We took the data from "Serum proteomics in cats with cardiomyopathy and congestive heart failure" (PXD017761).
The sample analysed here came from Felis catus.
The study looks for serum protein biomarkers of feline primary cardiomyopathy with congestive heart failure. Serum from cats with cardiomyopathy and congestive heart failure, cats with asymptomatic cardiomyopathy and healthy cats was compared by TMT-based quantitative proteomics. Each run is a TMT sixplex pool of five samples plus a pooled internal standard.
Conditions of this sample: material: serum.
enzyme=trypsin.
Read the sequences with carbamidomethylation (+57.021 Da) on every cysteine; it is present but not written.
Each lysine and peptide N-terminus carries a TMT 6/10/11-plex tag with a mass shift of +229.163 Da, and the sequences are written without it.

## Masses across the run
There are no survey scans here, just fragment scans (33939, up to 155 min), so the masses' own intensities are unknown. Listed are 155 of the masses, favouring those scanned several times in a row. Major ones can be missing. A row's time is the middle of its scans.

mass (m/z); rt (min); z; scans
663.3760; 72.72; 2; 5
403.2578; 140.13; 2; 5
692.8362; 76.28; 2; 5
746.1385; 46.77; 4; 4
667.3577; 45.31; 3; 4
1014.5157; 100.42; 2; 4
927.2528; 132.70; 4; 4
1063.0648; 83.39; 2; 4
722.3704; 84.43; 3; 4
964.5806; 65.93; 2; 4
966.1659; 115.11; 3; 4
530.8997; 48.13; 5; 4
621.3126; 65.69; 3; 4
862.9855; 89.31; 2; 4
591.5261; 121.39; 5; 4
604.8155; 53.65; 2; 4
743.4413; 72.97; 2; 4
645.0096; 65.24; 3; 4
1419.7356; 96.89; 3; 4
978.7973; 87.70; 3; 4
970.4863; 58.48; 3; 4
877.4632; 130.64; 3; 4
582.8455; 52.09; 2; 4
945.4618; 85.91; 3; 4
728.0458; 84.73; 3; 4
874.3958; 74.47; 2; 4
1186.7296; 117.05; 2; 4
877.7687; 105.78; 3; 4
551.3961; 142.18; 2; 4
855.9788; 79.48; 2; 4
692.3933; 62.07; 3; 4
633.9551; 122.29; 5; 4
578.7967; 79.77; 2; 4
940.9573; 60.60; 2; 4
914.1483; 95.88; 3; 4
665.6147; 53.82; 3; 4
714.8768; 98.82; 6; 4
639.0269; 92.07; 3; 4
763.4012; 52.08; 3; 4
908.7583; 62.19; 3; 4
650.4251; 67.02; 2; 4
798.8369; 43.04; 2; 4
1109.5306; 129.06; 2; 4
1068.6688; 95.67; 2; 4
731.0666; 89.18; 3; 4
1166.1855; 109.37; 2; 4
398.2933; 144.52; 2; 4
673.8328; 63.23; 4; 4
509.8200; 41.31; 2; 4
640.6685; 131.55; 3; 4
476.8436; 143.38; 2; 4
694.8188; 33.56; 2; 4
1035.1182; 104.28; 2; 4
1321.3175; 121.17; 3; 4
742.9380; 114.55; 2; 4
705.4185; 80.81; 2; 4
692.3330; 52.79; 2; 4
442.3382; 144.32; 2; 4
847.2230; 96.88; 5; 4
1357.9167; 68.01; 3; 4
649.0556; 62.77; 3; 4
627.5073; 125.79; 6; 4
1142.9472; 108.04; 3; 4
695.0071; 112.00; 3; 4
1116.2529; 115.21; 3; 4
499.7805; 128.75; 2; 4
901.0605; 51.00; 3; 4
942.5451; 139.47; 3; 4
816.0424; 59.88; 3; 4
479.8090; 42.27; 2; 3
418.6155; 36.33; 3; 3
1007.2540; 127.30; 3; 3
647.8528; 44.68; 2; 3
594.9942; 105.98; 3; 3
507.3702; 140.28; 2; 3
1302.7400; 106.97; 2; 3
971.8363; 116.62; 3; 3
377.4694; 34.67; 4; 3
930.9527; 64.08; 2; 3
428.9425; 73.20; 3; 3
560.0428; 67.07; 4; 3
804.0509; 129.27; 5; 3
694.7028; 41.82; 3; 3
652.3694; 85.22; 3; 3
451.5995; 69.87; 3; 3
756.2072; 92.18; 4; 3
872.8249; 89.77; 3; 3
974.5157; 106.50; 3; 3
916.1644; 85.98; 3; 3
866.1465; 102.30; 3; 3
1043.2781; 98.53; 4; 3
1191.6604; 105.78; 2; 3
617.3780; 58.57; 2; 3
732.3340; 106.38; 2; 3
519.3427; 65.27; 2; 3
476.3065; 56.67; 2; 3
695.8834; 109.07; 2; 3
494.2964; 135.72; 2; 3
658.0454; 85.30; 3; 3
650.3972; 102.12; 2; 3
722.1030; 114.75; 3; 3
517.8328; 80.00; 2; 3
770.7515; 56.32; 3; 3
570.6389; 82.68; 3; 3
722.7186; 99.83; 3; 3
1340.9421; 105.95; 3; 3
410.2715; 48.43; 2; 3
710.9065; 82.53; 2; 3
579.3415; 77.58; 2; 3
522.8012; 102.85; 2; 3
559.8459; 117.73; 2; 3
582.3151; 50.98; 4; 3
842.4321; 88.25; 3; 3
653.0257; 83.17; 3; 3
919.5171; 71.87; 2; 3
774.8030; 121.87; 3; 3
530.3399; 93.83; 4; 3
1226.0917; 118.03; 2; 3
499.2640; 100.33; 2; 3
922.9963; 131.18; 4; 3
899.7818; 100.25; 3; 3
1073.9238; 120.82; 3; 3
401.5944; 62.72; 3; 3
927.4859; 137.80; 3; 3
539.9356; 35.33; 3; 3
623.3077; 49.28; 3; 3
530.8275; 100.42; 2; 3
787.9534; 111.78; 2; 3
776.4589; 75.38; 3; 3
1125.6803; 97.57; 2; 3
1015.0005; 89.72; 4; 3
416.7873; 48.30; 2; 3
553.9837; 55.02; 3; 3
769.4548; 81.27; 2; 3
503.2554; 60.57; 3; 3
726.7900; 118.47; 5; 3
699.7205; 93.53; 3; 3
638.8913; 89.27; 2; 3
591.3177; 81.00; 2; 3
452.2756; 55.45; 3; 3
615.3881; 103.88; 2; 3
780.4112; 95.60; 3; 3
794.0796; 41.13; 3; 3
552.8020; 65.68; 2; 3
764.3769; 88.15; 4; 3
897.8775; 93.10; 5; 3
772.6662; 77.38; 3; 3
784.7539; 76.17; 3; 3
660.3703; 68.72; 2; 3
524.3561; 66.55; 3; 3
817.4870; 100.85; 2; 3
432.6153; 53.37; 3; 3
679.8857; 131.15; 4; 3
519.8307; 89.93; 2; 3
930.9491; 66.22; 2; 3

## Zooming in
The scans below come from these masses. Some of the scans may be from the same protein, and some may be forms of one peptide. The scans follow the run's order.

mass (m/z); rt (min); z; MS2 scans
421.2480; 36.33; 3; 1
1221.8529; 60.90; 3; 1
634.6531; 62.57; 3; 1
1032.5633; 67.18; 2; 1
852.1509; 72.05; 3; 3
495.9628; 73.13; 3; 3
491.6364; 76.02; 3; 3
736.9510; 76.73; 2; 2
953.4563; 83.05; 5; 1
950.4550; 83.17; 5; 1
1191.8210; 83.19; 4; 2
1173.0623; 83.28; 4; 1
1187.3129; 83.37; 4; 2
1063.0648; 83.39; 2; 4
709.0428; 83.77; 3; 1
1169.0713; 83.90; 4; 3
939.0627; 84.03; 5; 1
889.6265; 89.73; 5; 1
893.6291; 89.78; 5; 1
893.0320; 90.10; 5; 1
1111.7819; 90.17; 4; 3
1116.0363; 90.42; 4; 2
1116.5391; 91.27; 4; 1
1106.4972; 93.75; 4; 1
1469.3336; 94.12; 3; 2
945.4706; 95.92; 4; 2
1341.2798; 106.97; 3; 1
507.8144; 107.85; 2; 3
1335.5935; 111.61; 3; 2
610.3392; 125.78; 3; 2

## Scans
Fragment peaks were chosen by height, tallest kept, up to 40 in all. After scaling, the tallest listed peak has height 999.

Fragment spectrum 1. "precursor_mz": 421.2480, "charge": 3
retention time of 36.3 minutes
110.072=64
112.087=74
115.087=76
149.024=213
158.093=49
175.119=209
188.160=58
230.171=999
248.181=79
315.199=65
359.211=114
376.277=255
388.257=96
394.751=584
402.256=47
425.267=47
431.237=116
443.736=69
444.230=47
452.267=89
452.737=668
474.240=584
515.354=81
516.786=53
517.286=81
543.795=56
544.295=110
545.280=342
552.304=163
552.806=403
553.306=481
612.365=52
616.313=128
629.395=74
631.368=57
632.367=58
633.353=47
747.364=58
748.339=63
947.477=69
Proposed sequence: EDAANRK
Assignment confidence: 0.98
Protein: Gelsolin (GSN, A0ABI7X3H6)
Identified fragments:
  112.087 Imm-R-NH3
  230.171 cleaved tag
  315.199 y3-NH3²⁺
  359.211 b1
  376.277 y1
  394.751 y5²⁺
  443.736 b6²⁺
  452.267 y6²⁺
  474.240 b2
  515.354 y2-NH3
  517.286 a3
  545.280 b3
  616.313 b4
  629.395 y3-NH3
  631.368 precursor²⁺

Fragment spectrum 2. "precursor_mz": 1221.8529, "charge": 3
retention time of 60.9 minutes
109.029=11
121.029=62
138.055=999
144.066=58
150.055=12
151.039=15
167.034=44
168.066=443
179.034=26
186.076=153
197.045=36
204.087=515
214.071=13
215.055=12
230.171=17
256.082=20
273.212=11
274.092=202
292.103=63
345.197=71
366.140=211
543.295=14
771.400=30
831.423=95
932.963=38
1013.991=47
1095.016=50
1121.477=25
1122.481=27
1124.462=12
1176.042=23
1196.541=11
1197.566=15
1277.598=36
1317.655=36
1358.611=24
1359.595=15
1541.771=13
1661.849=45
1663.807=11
Proposed sequence: DPTPVAN[Glycan:HexNAc4Hex5NeuAc2]CTVR
Assignment confidence: 0.90
Protein: Alpha-2-HS-glycoprotein (AHSG, A0ABI7YYG7)
Identified fragments:
  138.055 HexNAc fragment
  144.066 HexNAc fragment
  168.066 HexNAc-2H2O
  186.076 HexNAc-H2O
  204.087 HexNAc
  230.171 cleaved tag
  274.092 NeuAc-H2O
  292.103 NeuAc
  345.197 b1
  366.140 HexHexNAc
  543.295 b3
  831.423 Y1²⁺
  932.963 Y2²⁺
  1013.991 Y3²⁺
  1095.016 Y4²⁺
  1176.042 Y5²⁺
  1661.849 Y1

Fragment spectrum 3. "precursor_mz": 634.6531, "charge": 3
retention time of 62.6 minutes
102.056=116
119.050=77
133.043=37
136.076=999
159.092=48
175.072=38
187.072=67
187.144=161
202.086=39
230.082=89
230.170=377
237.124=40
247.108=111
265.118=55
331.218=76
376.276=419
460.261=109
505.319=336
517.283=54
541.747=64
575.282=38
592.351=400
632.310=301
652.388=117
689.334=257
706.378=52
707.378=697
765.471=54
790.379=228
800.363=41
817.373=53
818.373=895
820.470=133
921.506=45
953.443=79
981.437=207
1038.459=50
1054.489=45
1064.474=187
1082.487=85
Proposed sequence: TEGDGEYTLN[Deamidated]SEK
Assignment confidence: 0.99
Protein: Haptoglobin (E3UTY9)
Identified fragments:
  102.056 Imm-E
  136.076 Imm-Y
  187.072 internal EG
  230.170 cleaved tag
  237.124 internal YT-CO
  247.108 internal YT-H2O
  265.118 internal YT
  331.218 b1
  376.276 y1
  460.261 b2
  505.319 y2
  517.283 b3
  592.351 y3
  632.310 b4
  689.334 b5
  707.378 y4
  790.379 a6
  800.363 b6-H2O
  818.373 b6
  820.470 y5
  921.506 y6
  953.443 a7
  981.437 b7
  1054.489 a8
  1064.474 b8-H2O
  1082.487 b8

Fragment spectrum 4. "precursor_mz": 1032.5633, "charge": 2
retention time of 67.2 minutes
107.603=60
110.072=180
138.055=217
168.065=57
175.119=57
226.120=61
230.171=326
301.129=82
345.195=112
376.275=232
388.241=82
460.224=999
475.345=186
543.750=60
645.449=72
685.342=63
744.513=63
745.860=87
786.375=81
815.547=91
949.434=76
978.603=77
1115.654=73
Proposed sequence: DN[Deamidated]PQTHYYAVAVVK
Assignment confidence: 0.99
Protein: Serotransferrin (TF, Q29443, Bos taurus), a common contaminant
Identified fragments:
  110.072 Imm-H
  226.120 internal PQ
  230.171 cleaved tag
  301.129 internal HY
  345.195 b1
  376.275 y1
  460.224 b2
  475.345 y2
  543.750 b7²⁺
  645.449 y4
  685.342 b4
  744.513 y5
  745.860 b11²⁺
  786.375 b5
  815.547 y6
  978.603 y7

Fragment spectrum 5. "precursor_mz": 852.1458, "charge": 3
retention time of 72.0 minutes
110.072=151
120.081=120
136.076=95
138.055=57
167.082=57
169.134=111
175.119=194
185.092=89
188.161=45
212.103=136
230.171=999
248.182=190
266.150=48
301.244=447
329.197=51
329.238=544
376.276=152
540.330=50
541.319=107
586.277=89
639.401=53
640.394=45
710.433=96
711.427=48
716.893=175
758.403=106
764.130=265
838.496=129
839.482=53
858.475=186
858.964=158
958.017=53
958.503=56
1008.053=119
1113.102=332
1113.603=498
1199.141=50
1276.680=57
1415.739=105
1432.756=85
Proposed sequence: VPNVAQPSVPVAAGPVVRPCPGR as its M+1 isotope
Assignment confidence: 0.70
Lower-ranked matches: VPNVAQ[Deamidated]PSVPVAAGPVVRPCPGR - 0.10; VPN[Deamidated]VAQPSVPVAAGPVVRPCPGR - 0.10
Protein: Alpha-2-HS-glycoprotein (AHSG, A0ABI7YYG7)
Identified fragments, assuming the first:
  167.082 internal PS-H2O
  175.119 y1
  185.092 internal PS
  212.103 internal PN
  230.171 cleaved tag
  301.244 a1
  329.197 y3
  329.238 b1
  540.330 b3
  586.277 y5
  639.401 b4
  710.433 b5
  716.893 y14²⁺
  838.496 b6
  858.475 y17²⁺
  958.017 y19²⁺
  1113.102 y22²⁺
  1113.603 y22²⁺ isotope
  1415.739 y14-NH3
  1432.756 y14

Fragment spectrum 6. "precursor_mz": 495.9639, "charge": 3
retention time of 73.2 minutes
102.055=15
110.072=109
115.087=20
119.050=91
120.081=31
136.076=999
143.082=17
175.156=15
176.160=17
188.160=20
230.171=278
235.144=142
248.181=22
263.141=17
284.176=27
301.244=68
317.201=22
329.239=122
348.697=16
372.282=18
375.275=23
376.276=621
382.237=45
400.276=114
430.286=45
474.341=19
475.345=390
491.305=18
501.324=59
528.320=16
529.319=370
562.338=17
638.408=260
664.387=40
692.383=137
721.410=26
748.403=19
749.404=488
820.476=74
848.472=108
Proposed sequence: VAEYGVYVK
Assignment confidence: 0.99
Protein: Haptoglobin (E3UTY9)
Identified fragments:
  102.055 Imm-E
  136.076 Imm-Y
  230.171 cleaved tag
  235.144 internal VY-CO
  263.141 internal VY
  301.244 a1
  329.239 b1
  372.282 a2
  376.276 y1
  400.276 b2
  475.345 y2
  501.324 a3
  529.319 b3
  638.408 y3
  664.387 a4
  692.383 b4
  721.410 a5
  749.404 b5
  820.476 a6
  848.472 b6

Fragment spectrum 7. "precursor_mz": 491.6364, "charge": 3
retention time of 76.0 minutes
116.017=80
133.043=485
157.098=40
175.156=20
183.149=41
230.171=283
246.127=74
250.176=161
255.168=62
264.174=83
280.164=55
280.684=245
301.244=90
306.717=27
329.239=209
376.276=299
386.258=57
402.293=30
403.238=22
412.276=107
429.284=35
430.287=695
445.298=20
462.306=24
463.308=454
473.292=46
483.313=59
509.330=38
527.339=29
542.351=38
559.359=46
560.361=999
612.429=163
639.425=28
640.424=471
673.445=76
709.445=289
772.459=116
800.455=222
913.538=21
Proposed sequence: VTPICLPSK
Assignment confidence: 0.99
Protein: a variant or close relative of Haptoglobin (E3UTY9)
Identified fragments:
  133.043 Imm-C(cam)
  230.171 cleaved tag
  280.684 y3²⁺
  301.244 a1
  329.239 b1
  376.276 y1
  402.293 a2
  412.276 b2-H2O
  430.287 b2
  445.298 y2-H2O
  463.308 y2
  509.330 b3-H2O
  527.339 b3
  542.351 y3-H2O
  560.361 y3
  612.429 a4
  640.424 b4
  673.445 y4
  772.459 a5
  800.455 b5
  913.538 b6

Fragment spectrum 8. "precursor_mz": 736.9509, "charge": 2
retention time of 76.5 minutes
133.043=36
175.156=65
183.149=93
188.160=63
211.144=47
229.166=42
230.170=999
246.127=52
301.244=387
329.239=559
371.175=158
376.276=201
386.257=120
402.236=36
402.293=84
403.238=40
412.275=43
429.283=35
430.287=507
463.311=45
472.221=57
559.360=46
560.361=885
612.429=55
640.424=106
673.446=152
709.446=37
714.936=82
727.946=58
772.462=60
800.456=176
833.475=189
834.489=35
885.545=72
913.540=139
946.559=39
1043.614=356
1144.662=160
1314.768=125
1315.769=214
Same neutral mass as scan 7, in a different charge state and at about the same time. The peaks in common include that scan's b2, b4, b5, b6, y1, y2, y3 and y4.
Proposed sequence: VTPICLPSK
Assignment confidence: 0.99
Protein: a variant or close relative of Haptoglobin (E3UTY9)
Identified fragments:
  133.043 Imm-C(cam)
  183.149 internal PI-CO
  211.144 internal PI
  230.170 cleaved tag
  301.244 a1
  329.239 b1
  371.175 internal PIC
  376.276 y1
  402.293 a2
  412.275 b2-H2O
  430.287 b2
  463.311 y2
  472.221 internal TPIC
  560.361 y3
  612.429 a4
  640.424 b4
  673.446 y4
  727.946 precursor-H2O²⁺
  772.462 a5
  800.456 b5
  833.475 y5
  885.545 a6
  913.540 b6
  946.559 y6
  1043.614 y7
  1144.662 y8

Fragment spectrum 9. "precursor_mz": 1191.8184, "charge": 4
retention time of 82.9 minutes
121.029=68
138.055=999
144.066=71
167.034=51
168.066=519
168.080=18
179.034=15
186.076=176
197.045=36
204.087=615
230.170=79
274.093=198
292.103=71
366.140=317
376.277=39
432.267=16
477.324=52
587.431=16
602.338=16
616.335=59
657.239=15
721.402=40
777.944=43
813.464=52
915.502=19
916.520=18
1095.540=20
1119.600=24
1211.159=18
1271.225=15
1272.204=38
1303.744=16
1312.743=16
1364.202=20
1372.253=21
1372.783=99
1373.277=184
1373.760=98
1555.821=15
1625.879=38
Proposed sequence: KVCPQCPLLAPLNDTK plus an N-glycan near 2223 Da; its composition is open
Assignment confidence: 0.90
Protein: Alpha-2-HS-glycoprotein (AHSG, A0ABI7YYG7)
Identified fragments:
  138.055 HexNAc fragment
  144.066 HexNAc fragment
  168.066 HexNAc-2H2O
  186.076 HexNAc-H2O
  204.087 HexNAc
  230.170 cleaved tag
  366.140 HexHexNAc
  376.277 y1
  477.324 y2
  587.431 b1
  616.335 b6²⁺
  721.402 b8²⁺
  777.944 b9²⁺
  813.464 b10²⁺
  915.502 Y1³⁺
  916.520 y6
  1271.225 Y0²⁺
  1372.783 Y1²⁺
  1373.277 Y1²⁺ isotope

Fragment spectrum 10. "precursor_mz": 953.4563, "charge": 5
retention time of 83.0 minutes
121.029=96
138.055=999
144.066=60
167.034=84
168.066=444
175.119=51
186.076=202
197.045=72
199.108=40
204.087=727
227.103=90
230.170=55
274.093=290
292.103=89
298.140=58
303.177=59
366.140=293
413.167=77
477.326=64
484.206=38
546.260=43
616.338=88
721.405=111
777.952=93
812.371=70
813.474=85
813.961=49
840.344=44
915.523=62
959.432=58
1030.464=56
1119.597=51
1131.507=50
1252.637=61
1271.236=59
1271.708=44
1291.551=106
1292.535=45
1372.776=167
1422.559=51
Proposed sequence: KVCPQCPLLAPLNDTK carrying about 2222 Da of N-glycan of unsettled composition
Assignment confidence: 0.90
Protein: Alpha-2-HS-glycoprotein (AHSG, A0ABI7YYG7)
Identified fragments:
  138.055 HexNAc fragment
  144.066 HexNAc fragment
  168.066 HexNAc-2H2O
  186.076 HexNAc-H2O
  204.087 HexNAc
  230.170 cleaved tag
  274.093 NeuAc-H2O
  292.103 NeuAc
  366.140 HexHexNAc
  477.326 y2
  616.338 b6²⁺
  721.405 b8²⁺
  777.952 b9²⁺
  813.474 b10²⁺
  915.523 Y1³⁺
  1271.236 Y0²⁺
  1372.776 Y1²⁺

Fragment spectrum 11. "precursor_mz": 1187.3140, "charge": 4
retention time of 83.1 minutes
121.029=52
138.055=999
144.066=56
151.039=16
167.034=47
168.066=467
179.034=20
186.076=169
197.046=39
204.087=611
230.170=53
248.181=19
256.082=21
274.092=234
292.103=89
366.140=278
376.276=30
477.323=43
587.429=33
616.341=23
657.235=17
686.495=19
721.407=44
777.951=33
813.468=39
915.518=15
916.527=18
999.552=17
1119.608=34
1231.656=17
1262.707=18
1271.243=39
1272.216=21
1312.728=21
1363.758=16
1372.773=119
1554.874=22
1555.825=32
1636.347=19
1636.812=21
Proposed sequence: KVCPQCPLLAPLN[Glycan:HexNAc4Hex5NeuAc2]DTK
Assignment confidence: 0.90
Protein: Alpha-2-HS-glycoprotein (AHSG, A0ABI7YYG7)
Identified fragments:
  138.055 HexNAc fragment
  144.066 HexNAc fragment
  168.066 HexNAc-2H2O
  186.076 HexNAc-H2O
  204.087 HexNAc
  230.170 cleaved tag
  274.092 NeuAc-H2O
  292.103 NeuAc
  366.140 HexHexNAc
  376.276 y1
  477.323 y2
  587.429 b1
  616.341 b6²⁺
  657.235 HexHexNAcNeuAc
  686.495 b2
  721.407 b8²⁺
  777.951 b9²⁺
  813.468 b10²⁺
  915.518 Y1³⁺
  916.527 y6
  1231.656 b6
  1271.243 Y0²⁺
  1372.773 Y1²⁺
  1554.874 b9
  1636.347 Y4²⁺

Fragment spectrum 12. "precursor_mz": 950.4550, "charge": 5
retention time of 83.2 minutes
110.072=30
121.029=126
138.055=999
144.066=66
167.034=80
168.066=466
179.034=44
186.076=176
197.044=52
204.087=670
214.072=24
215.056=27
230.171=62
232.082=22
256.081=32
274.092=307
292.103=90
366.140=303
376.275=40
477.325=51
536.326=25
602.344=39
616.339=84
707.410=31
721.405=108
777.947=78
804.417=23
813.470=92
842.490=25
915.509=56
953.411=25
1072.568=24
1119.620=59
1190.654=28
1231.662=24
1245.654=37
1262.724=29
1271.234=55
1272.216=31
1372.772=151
Proposed sequence: KVCPQCPLLAPLN[Glycan:HexNAc4Hex5NeuAc2]DTK as its M+2 isotope
Assignment confidence: 0.90
Protein: Alpha-2-HS-glycoprotein (AHSG, A0ABI7YYG7)
Identified fragments:
  138.055 HexNAc fragment
  144.066 HexNAc fragment
  168.066 HexNAc-2H2O
  186.076 HexNAc-H2O
  204.087 HexNAc
  230.171 cleaved tag
  274.092 NeuAc-H2O
  292.103 NeuAc
  366.140 HexHexNAc
  376.275 y1
  477.325 y2
  536.326 b5²⁺
  616.339 b6²⁺
  721.405 b8²⁺
  777.947 b9²⁺
  813.470 b10²⁺
  915.509 Y1³⁺
  1231.662 b6
  1271.234 Y0²⁺
  1372.772 Y1²⁺

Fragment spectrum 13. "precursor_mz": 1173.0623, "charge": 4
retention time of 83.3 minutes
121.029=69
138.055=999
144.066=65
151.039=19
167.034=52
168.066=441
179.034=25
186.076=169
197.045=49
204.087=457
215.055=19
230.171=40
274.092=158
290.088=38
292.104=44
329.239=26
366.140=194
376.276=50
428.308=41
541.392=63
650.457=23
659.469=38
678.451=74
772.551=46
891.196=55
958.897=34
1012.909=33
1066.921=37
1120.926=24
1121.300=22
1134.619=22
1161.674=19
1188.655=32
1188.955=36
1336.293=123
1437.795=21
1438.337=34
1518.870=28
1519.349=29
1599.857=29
Proposed sequence: unassigned

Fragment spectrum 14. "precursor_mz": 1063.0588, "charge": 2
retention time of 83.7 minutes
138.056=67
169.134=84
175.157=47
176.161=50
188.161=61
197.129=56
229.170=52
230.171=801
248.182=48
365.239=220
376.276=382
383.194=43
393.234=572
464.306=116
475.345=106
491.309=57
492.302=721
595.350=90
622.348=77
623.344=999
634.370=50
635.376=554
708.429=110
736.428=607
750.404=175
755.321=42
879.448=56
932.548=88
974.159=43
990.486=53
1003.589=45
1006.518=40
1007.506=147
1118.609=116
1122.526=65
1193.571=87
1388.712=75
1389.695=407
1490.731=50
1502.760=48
Proposed sequence: YVMLPVADQEN[Deamidated]CVK
Assignment confidence: 0.99
Protein: Haptoglobin (E3UTY9)
Identified fragments:
  169.134 internal PV-CO
  197.129 internal PV
  230.171 cleaved tag
  365.239 a1
  376.276 y1
  383.194 internal PVAD
  393.234 b1
  464.306 a2
  475.345 y2
  492.302 b2
  595.350 a3
  623.344 b3
  635.376 y3
  708.429 a4
  736.428 b4
  750.404 y4
  879.448 y5
  932.548 b6
  990.486 y6-NH3
  1003.589 b7
  1007.506 y6
  1118.609 b8
  1122.526 y7
  1193.571 y8
  1389.695 y10
  1490.731 b11
  1502.760 y11

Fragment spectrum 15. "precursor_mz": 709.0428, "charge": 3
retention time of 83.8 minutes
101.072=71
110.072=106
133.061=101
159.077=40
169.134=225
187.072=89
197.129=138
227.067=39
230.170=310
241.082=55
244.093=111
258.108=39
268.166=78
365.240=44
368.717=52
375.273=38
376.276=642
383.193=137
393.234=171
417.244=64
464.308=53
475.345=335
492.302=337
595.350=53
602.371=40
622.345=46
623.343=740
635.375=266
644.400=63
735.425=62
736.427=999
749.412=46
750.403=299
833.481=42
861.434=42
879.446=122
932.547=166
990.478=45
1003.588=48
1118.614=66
Same neutral mass as scan 14, in a different charge state and at about the same time. Recurring here: scan 14's b6, b7, b8, y1, y2, y3, y4 and y5.
Proposed sequence: YVMLPVADQEN[Deamidated]CVK
Assignment confidence: 0.99
Protein: Haptoglobin (E3UTY9)
Identified fragments:
  101.072 Imm-Q
  159.077 internal AD-CO
  169.134 internal PV-CO
  187.072 internal AD
  197.129 internal PV
  230.170 cleaved tag
  244.093 internal DQ
  258.108 internal QE
  268.166 internal PVA
  365.240 a1
  376.276 y1
  383.193 internal PVAD
  393.234 b1
  464.308 a2
  475.345 y2
  492.302 b2
  595.350 a3
  623.343 b3
  635.375 y3
  736.427 b4
  750.403 y4
  833.481 b5
  861.434 y5-H2O
  879.446 y5
  932.547 b6
  990.478 y6-NH3
  1003.588 b7
  1118.614 b8

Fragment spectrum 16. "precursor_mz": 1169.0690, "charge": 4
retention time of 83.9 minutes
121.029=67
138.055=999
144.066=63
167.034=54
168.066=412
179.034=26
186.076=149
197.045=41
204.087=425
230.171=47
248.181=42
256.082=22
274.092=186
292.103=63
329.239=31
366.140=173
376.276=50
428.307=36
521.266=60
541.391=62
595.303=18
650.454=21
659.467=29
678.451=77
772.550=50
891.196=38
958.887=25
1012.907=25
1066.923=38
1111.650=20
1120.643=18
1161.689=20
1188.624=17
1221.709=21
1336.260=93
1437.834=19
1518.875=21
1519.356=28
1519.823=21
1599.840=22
Proposed sequence: unknown

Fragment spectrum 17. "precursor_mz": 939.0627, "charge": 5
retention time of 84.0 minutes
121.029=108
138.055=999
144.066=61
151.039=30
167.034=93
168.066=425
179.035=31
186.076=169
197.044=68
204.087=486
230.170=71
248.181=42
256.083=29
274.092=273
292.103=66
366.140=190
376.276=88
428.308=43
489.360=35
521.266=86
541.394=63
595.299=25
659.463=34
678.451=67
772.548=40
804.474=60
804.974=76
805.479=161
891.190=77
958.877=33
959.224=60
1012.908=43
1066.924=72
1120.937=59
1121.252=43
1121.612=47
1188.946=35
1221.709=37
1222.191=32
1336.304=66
Proposed sequence: unknown

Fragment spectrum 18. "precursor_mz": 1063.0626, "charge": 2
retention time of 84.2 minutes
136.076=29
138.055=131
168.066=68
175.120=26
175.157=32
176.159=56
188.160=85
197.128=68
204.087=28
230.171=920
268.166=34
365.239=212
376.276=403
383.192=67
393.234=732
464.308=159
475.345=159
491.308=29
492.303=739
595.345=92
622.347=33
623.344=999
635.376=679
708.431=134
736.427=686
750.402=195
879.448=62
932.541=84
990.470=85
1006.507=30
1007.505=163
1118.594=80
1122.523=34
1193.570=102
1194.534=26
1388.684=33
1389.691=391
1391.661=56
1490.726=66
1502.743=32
Same neutral mass as scan 15, at another charge and at about the same time. The peaks in common include scan 15's b3, b4, b6, y1, y2, y3, y4 and y5.
Proposed sequence: YVMLPVADQEN[Deamidated]CVK
Assignment confidence: 0.99
Protein: Haptoglobin (E3UTY9)
Identified fragments:
  136.076 Imm-Y
  197.128 internal PV
  230.171 cleaved tag
  268.166 internal PVA
  365.239 a1
  376.276 y1
  383.192 internal PVAD
  393.234 b1
  464.308 a2
  475.345 y2
  492.303 b2
  595.345 a3
  623.344 b3
  635.376 y3
  708.431 a4
  736.427 b4
  750.402 y4
  879.448 y5
  932.541 b6
  990.470 y6-NH3
  1007.505 y6
  1122.523 y7
  1193.570 y8
  1389.691 y10

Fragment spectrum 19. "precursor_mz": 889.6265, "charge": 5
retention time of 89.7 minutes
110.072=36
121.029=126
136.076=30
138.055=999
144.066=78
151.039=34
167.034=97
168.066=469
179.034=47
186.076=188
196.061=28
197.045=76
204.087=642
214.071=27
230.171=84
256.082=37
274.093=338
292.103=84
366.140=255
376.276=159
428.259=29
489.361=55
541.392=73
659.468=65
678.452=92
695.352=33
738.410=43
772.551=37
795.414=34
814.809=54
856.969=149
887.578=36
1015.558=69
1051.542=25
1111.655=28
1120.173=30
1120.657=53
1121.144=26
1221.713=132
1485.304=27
Proposed sequence: VVLHPN[Glycan:HexNAc4Hex5NeuAc2]YSNVDIGLIK
Assignment confidence: 0.90
Protein: Haptoglobin (E3UTY9)
Identified fragments:
  110.072 Imm-H
  136.076 Imm-Y
  138.055 HexNAc fragment
  144.066 HexNAc fragment
  168.066 HexNAc-2H2O
  186.076 HexNAc-H2O
  204.087 HexNAc
  230.171 cleaved tag
  274.093 NeuAc-H2O
  292.103 NeuAc
  366.140 HexHexNAc
  376.276 y1
  489.361 y2
  541.392 b3
  659.468 y4
  678.452 b4
  772.551 y5
  814.809 Y1³⁺
  887.578 y6
  1120.173 Y0²⁺
  1221.713 Y1²⁺
  1485.304 Y4²⁺

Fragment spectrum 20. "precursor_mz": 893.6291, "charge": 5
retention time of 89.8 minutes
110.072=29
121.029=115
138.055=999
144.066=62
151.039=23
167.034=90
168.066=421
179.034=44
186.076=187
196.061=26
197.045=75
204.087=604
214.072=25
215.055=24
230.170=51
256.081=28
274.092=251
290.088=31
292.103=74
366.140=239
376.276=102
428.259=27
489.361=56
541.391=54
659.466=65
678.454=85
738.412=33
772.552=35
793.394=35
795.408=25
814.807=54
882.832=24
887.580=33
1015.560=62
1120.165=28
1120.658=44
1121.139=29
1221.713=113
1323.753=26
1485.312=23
Proposed sequence: VVLHPNYSNVDIGLIK with an N-glycan of about 2223 Da, composition not settled, taking the precursor as the M+2 isotope peak
Assignment confidence: 0.90
Protein: Haptoglobin (E3UTY9)
Identified fragments:
  110.072 Imm-H
  138.055 HexNAc fragment
  144.066 HexNAc fragment
  168.066 HexNAc-2H2O
  186.076 HexNAc-H2O
  204.087 HexNAc
  230.170 cleaved tag
  366.140 HexHexNAc
  376.276 y1
  489.361 y2
  541.391 b3
  659.466 y4
  678.454 b4
  772.552 y5
  814.807 Y1³⁺
  887.580 y6
  1120.165 Y0²⁺
  1120.658 Y0²⁺ isotope
  1221.713 Y1²⁺
  1485.312 Y4²⁺

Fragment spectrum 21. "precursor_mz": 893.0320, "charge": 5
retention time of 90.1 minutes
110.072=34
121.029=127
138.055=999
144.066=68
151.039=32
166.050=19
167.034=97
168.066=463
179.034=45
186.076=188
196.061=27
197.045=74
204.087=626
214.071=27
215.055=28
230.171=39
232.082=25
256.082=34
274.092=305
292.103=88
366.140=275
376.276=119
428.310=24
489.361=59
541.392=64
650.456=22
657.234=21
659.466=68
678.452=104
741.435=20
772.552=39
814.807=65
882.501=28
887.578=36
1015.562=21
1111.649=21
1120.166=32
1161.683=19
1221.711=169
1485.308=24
Proposed sequence: VVLHPNYSNVDIGLIK, glycosylated (about 2222 Da of glycan, composition uncertain)
Assignment confidence: 0.90
Protein: Haptoglobin (E3UTY9)
Identified fragments:
  110.072 Imm-H
  138.055 HexNAc fragment
  144.066 HexNAc fragment
  168.066 HexNAc-2H2O
  186.076 HexNAc-H2O
  204.087 HexNAc
  230.171 cleaved tag
  274.092 NeuAc-H2O
  292.103 NeuAc
  366.140 HexHexNAc
  376.276 y1
  428.310 b2
  489.361 y2
  541.392 b3
  650.456 a4
  657.234 HexHexNAcNeuAc
  659.466 y4
  678.452 b4
  772.552 y5
  814.807 Y1³⁺
  882.501 Y2³⁺
  887.578 y6
  1120.166 Y0²⁺
  1221.711 Y1²⁺
  1485.308 Y4²⁺

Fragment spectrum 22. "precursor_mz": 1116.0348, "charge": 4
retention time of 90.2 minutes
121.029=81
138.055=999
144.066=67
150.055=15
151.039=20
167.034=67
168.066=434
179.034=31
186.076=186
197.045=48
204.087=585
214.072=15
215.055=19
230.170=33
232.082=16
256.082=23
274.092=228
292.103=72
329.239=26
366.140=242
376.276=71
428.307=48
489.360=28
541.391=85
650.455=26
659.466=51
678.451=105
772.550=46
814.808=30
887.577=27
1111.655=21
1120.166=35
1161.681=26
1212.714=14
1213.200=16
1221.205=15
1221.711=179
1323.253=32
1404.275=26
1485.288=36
Proposed sequence: VVLHPNYSNVDIGLIK plus an N-glycan near 2222 Da; its composition is open
Assignment confidence: 0.90
Protein: Haptoglobin (E3UTY9)
Identified fragments:
  138.055 HexNAc fragment
  144.066 HexNAc fragment
  168.066 HexNAc-2H2O
  186.076 HexNAc-H2O
  204.087 HexNAc
  230.170 cleaved tag
  274.092 NeuAc-H2O
  292.103 NeuAc
  329.239 b1
  366.140 HexHexNAc
  376.276 y1
  428.307 b2
  489.360 y2
  541.391 b3
  650.455 a4
  659.466 y4
  678.451 b4
  772.550 y5
  814.808 Y1³⁺
  887.577 y6
  1120.166 Y0²⁺
  1221.711 Y1²⁺
  1323.253 Y2²⁺
  1404.275 Y3²⁺
  1485.288 Y4²⁺

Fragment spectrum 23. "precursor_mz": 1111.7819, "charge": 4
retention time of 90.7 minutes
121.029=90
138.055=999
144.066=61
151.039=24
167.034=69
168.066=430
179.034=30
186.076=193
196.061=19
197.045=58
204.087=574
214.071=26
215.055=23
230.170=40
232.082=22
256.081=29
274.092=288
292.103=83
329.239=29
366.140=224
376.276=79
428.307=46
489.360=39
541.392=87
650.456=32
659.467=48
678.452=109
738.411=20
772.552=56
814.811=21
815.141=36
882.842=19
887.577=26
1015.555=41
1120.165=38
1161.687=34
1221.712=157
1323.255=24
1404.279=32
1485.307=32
Proposed sequence: VVLHPN[Glycan:HexNAc4Hex5NeuAc2]YSNVDIGLIK
Assignment confidence: 0.90
Protein: Haptoglobin (E3UTY9)
Identified fragments:
  138.055 HexNAc fragment
  144.066 HexNAc fragment
  168.066 HexNAc-2H2O
  186.076 HexNAc-H2O
  204.087 HexNAc
  230.170 cleaved tag
  274.092 NeuAc-H2O
  292.103 NeuAc
  329.239 b1
  366.140 HexHexNAc
  376.276 y1
  428.307 b2
  489.360 y2
  541.392 b3
  650.456 a4
  659.467 y4
  678.452 b4
  772.552 y5
  814.811 Y1³⁺
  815.141 Y1³⁺ isotope
  887.577 y6
  1120.165 Y0²⁺
  1221.712 Y1²⁺
  1323.255 Y2²⁺
  1404.279 Y3²⁺
  1485.307 Y4²⁺

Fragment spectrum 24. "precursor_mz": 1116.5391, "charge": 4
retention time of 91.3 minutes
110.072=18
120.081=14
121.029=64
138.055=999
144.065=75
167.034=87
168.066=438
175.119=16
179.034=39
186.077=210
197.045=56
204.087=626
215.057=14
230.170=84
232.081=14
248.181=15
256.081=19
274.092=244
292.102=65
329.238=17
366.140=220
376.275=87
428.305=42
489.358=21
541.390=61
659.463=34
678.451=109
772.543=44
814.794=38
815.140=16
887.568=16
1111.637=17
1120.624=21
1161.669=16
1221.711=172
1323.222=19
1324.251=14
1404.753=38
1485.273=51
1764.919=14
Proposed sequence: no confident match

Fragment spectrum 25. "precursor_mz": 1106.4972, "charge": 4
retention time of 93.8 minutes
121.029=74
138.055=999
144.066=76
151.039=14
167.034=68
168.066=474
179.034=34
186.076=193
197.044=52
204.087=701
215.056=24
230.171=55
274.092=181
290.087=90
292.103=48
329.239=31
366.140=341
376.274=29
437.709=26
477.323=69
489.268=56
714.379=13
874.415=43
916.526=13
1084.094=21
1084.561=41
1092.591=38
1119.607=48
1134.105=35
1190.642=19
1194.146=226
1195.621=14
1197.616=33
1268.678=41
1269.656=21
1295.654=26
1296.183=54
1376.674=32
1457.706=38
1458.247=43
Proposed sequence: VCPQCPLLAPLNDTK, glycosylated (about 2239 Da of glycan, composition uncertain)
Assignment confidence: 0.90
Protein: Alpha-2-HS-glycoprotein (AHSG, A0ABI7YYG7)
Identified fragments:
  138.055 HexNAc fragment
  144.066 HexNAc fragment
  168.066 HexNAc-2H2O
  186.076 HexNAc-H2O
  204.087 HexNAc
  230.171 cleaved tag
  329.239 b1
  366.140 HexHexNAc
  376.274 y1
  477.323 y2
  489.268 b2
  714.379 b4
  874.415 b5
  916.526 y6
  1084.561 b7
  1092.591 Y0²⁺
  1194.146 Y1²⁺
  1197.616 b8
  1268.678 b9
  1295.654 Y2²⁺
  1457.706 Y4²⁺

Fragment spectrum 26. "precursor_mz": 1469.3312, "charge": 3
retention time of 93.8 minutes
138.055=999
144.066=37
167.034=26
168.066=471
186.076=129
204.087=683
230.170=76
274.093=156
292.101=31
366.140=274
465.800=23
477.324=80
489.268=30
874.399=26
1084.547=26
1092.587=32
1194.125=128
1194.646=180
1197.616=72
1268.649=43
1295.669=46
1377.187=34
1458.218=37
Proposed sequence: VCPQCPLLAPLNDTK plus an N-glycan near 2222 Da; its composition is open
Assignment confidence: 0.90
Protein: Alpha-2-HS-glycoprotein (AHSG, A0ABI7YYG7)
Identified fragments:
  138.055 HexNAc fragment
  144.066 HexNAc fragment
  168.066 HexNAc-2H2O
  186.076 HexNAc-H2O
  204.087 HexNAc
  230.170 cleaved tag
  274.093 NeuAc-H2O
  292.101 NeuAc
  366.140 HexHexNAc
  477.324 y2
  489.268 b2
  874.399 b5
  1084.547 b7
  1092.587 Y0²⁺
  1194.125 Y1²⁺
  1197.616 b8
  1268.649 b9
  1295.669 Y2²⁺

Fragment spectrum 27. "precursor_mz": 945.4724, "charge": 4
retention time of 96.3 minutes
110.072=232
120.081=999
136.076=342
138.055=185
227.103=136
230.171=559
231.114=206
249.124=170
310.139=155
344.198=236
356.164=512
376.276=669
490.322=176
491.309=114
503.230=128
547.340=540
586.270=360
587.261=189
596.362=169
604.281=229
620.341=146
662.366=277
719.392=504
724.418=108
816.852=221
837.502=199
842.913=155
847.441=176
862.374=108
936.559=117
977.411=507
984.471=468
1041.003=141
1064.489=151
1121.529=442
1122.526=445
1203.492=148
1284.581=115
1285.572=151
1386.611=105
Proposed sequence: ELDCDDPETEQAALVAVDYINN[Deamidated]HVLQGYK
Assignment confidence: 0.40
Lower-ranked matches: ELDCDDPETEQAALVAVDYIN[Deamidated]NHVLQGYK - 0.40
The peaks do not settle the modification site.
Protein: Alpha-2-HS-glycoprotein (AHSG, A0ABI7YYG7), if the peptide is right
Identified fragments, assuming the first:
  110.072 Imm-H
  136.076 Imm-Y
  230.171 cleaved tag
  376.276 y1
  596.362 y3
  724.418 y4
  837.502 y5
  847.441 y12²⁺
  862.374 b5
  936.559 y6
  977.411 b6
  1203.492 b8

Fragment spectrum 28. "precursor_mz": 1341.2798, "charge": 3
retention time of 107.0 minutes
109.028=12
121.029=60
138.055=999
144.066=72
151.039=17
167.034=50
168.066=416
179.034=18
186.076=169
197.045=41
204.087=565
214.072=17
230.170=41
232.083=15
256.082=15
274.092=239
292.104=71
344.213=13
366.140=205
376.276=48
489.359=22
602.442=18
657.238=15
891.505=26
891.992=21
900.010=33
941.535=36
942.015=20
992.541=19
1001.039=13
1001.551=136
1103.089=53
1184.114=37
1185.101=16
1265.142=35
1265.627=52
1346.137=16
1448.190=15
Proposed sequence: NTNFNFTELLK carrying about 2223 Da of N-glycan of unsettled composition
Assignment confidence: 0.90
Protein: Haptoglobin (E3UTY9)
Identified fragments:
  138.055 HexNAc fragment
  144.066 HexNAc fragment
  168.066 HexNAc-2H2O
  186.076 HexNAc-H2O
  204.087 HexNAc
  230.170 cleaved tag
  344.213 b1
  366.140 HexHexNAc
  376.276 y1
  489.359 y2
  602.442 y3
  900.010 Y0²⁺
  1001.551 Y1²⁺
  1103.089 Y2²⁺
  1184.114 Y3²⁺
  1265.142 Y4²⁺

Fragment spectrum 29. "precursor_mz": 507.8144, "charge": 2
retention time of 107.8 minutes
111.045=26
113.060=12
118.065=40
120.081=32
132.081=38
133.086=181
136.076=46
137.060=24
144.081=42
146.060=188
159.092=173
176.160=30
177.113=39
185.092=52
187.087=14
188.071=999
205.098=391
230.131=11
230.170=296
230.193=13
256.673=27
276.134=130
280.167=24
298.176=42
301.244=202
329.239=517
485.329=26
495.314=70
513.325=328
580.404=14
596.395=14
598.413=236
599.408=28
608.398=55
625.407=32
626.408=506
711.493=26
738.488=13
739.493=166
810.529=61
Proposed sequence: VPSILAW
Assignment confidence: 0.98
Protein: Haptoglobin (E3UTY9)
Identified fragments:
  159.092 Imm-W
  185.092 internal PS
  187.087 y1-H2O
  205.098 y1
  230.170 cleaved tag
  276.134 y2
  280.167 internal PSI-H2O
  298.176 internal PSI
  301.244 a1
  329.239 b1
  485.329 a3
  495.314 b3-H2O
  513.325 b3
  598.413 a4
  608.398 b4-H2O
  626.408 b4
  711.493 a5
  739.493 b5
  810.529 b6

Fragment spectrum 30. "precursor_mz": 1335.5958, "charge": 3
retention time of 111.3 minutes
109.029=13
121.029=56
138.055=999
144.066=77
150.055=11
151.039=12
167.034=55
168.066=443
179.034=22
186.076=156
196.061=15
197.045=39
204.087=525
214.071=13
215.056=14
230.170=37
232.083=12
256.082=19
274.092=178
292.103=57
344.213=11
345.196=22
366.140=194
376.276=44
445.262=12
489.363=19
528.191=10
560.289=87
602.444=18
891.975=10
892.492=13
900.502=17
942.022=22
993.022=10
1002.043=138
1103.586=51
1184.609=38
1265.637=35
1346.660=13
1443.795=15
Proposed sequence: none found

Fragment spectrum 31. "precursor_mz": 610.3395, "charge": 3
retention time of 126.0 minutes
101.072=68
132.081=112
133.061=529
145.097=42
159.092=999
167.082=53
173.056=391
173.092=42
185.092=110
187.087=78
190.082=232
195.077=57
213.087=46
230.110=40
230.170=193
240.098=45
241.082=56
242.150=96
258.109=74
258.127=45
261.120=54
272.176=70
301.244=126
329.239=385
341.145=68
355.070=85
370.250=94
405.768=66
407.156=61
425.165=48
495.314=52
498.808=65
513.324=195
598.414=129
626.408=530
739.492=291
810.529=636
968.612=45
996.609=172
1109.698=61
Relative to scan 29, the neutral mass is about 814.38 Da heavier. Shared peaks include scan 29's b1, b3, b4, b5 and b6.
Proposed sequence: VPSILAWIQETTAGN
Assignment confidence: 0.99
Protein: Haptoglobin (E3UTY9)
Identified fragments:
  101.072 Imm-Q
  133.061 y1
  145.097 internal TA-CO
  159.092 Imm-W
  167.082 internal PS-H2O
  173.056 y2-NH3
  173.092 internal TA
  185.092 internal PS
  190.082 y2
  230.170 cleaved tag
  240.098 internal QE-H2O
  242.150 internal IQ
  258.109 internal QE
  261.120 y3
  301.244 a1
  329.239 b1
  495.314 b3-H2O
  513.324 b3
  598.414 a4
  626.408 b4
  739.492 b5
  810.529 b6
  968.612 a7
  996.609 b7
  1109.698 b8

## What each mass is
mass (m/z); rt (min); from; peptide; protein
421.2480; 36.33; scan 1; EDAANRK; GSN
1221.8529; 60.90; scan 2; DPTPVAN[Glycan:HexNAc4Hex5NeuAc2]CTVR; AHSG
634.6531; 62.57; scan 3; TEGDGEYTLN[Deamidated]SEK; Haptoglobin (E3UTY9)
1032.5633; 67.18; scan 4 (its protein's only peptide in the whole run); DN[Deamidated]PQTHYYAVAVVK; TF of Bos taurus, a contaminant (rests on one peptide)
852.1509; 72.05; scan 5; VPNVAQPSVPVAAGPVVRPCPGR as its M+1 isotope (modification uncertain); AHSG
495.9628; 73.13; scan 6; VAEYGVYVK; Haptoglobin (E3UTY9)
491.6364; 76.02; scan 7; VTPICLPSK; a variant or close relative of Haptoglobin (E3UTY9)
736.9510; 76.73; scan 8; VTPICLPSK; a variant or close relative of Haptoglobin (E3UTY9)
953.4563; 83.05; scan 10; KVCPQCPLLAPLNDTK with an N-glycan of about 2222 Da, composition not settled; AHSG
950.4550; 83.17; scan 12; KVCPQCPLLAPLN[Glycan:HexNAc4Hex5NeuAc2]DTK as its M+2 isotope; AHSG
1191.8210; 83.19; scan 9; KVCPQCPLLAPLNDTK carrying about 2223 Da of N-glycan of unsettled composition; AHSG
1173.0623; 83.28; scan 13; unlabelled; -
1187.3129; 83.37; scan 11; KVCPQCPLLAPLN[Glycan:HexNAc4Hex5NeuAc2]DTK; AHSG
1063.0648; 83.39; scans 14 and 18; YVMLPVADQEN[Deamidated]CVK; Haptoglobin (E3UTY9)
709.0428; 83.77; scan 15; YVMLPVADQEN[Deamidated]CVK; Haptoglobin (E3UTY9)
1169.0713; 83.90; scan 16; unlabelled; -
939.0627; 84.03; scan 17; unlabelled; -
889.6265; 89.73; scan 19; VVLHPN[Glycan:HexNAc4Hex5NeuAc2]YSNVDIGLIK; Haptoglobin (E3UTY9)
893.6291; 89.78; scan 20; VVLHPNYSNVDIGLIK with an N-glycan of about 2223 Da, composition not settled, taking the precursor as the M+2 isotope peak; Haptoglobin (E3UTY9)
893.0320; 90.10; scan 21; VVLHPNYSNVDIGLIK with an N-glycan of about 2222 Da, composition not settled; Haptoglobin (E3UTY9)
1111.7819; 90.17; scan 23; VVLHPN[Glycan:HexNAc4Hex5NeuAc2]YSNVDIGLIK; Haptoglobin (E3UTY9)
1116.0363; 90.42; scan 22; VVLHPNYSNVDIGLIK carrying about 2222 Da of N-glycan of unsettled composition; Haptoglobin (E3UTY9)
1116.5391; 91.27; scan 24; unlabelled; -
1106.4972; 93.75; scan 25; VCPQCPLLAPLNDTK with an N-glycan of about 2239 Da, composition not settled; AHSG
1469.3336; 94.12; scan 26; VCPQCPLLAPLNDTK, glycosylated (about 2222 Da of glycan, composition uncertain); AHSG
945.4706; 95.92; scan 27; ELDCDDPETEQAALVAVDYINN[Deamidated]HVLQGYK (only a guess); AHSG, if the peptide is right
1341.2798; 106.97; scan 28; NTNFNFTELLK with an N-glycan of about 2223 Da, composition not settled; Haptoglobin (E3UTY9)
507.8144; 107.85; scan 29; VPSILAW; Haptoglobin (E3UTY9)
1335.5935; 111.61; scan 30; unlabelled; -
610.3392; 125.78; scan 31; VPSILAWIQETTAGN; Haptoglobin (E3UTY9)

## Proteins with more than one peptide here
- Scans 2, 5, 9, 10, 11, 12, 25 and 26: 4 peptides of Alpha-2-HS-glycoprotein (AHSG, A0ABI7YYG7). These scans cover residues 93-103, 144-159 and 333-355 of its 361 residues. Scan 27 may belong here too.
- Scans 3, 6, 7, 8, 14, 15, 18, 19, 20, 21, 22, 23, 28, 29 and 31: 8 peptides of Haptoglobin (E3UTY9) or of its close relatives.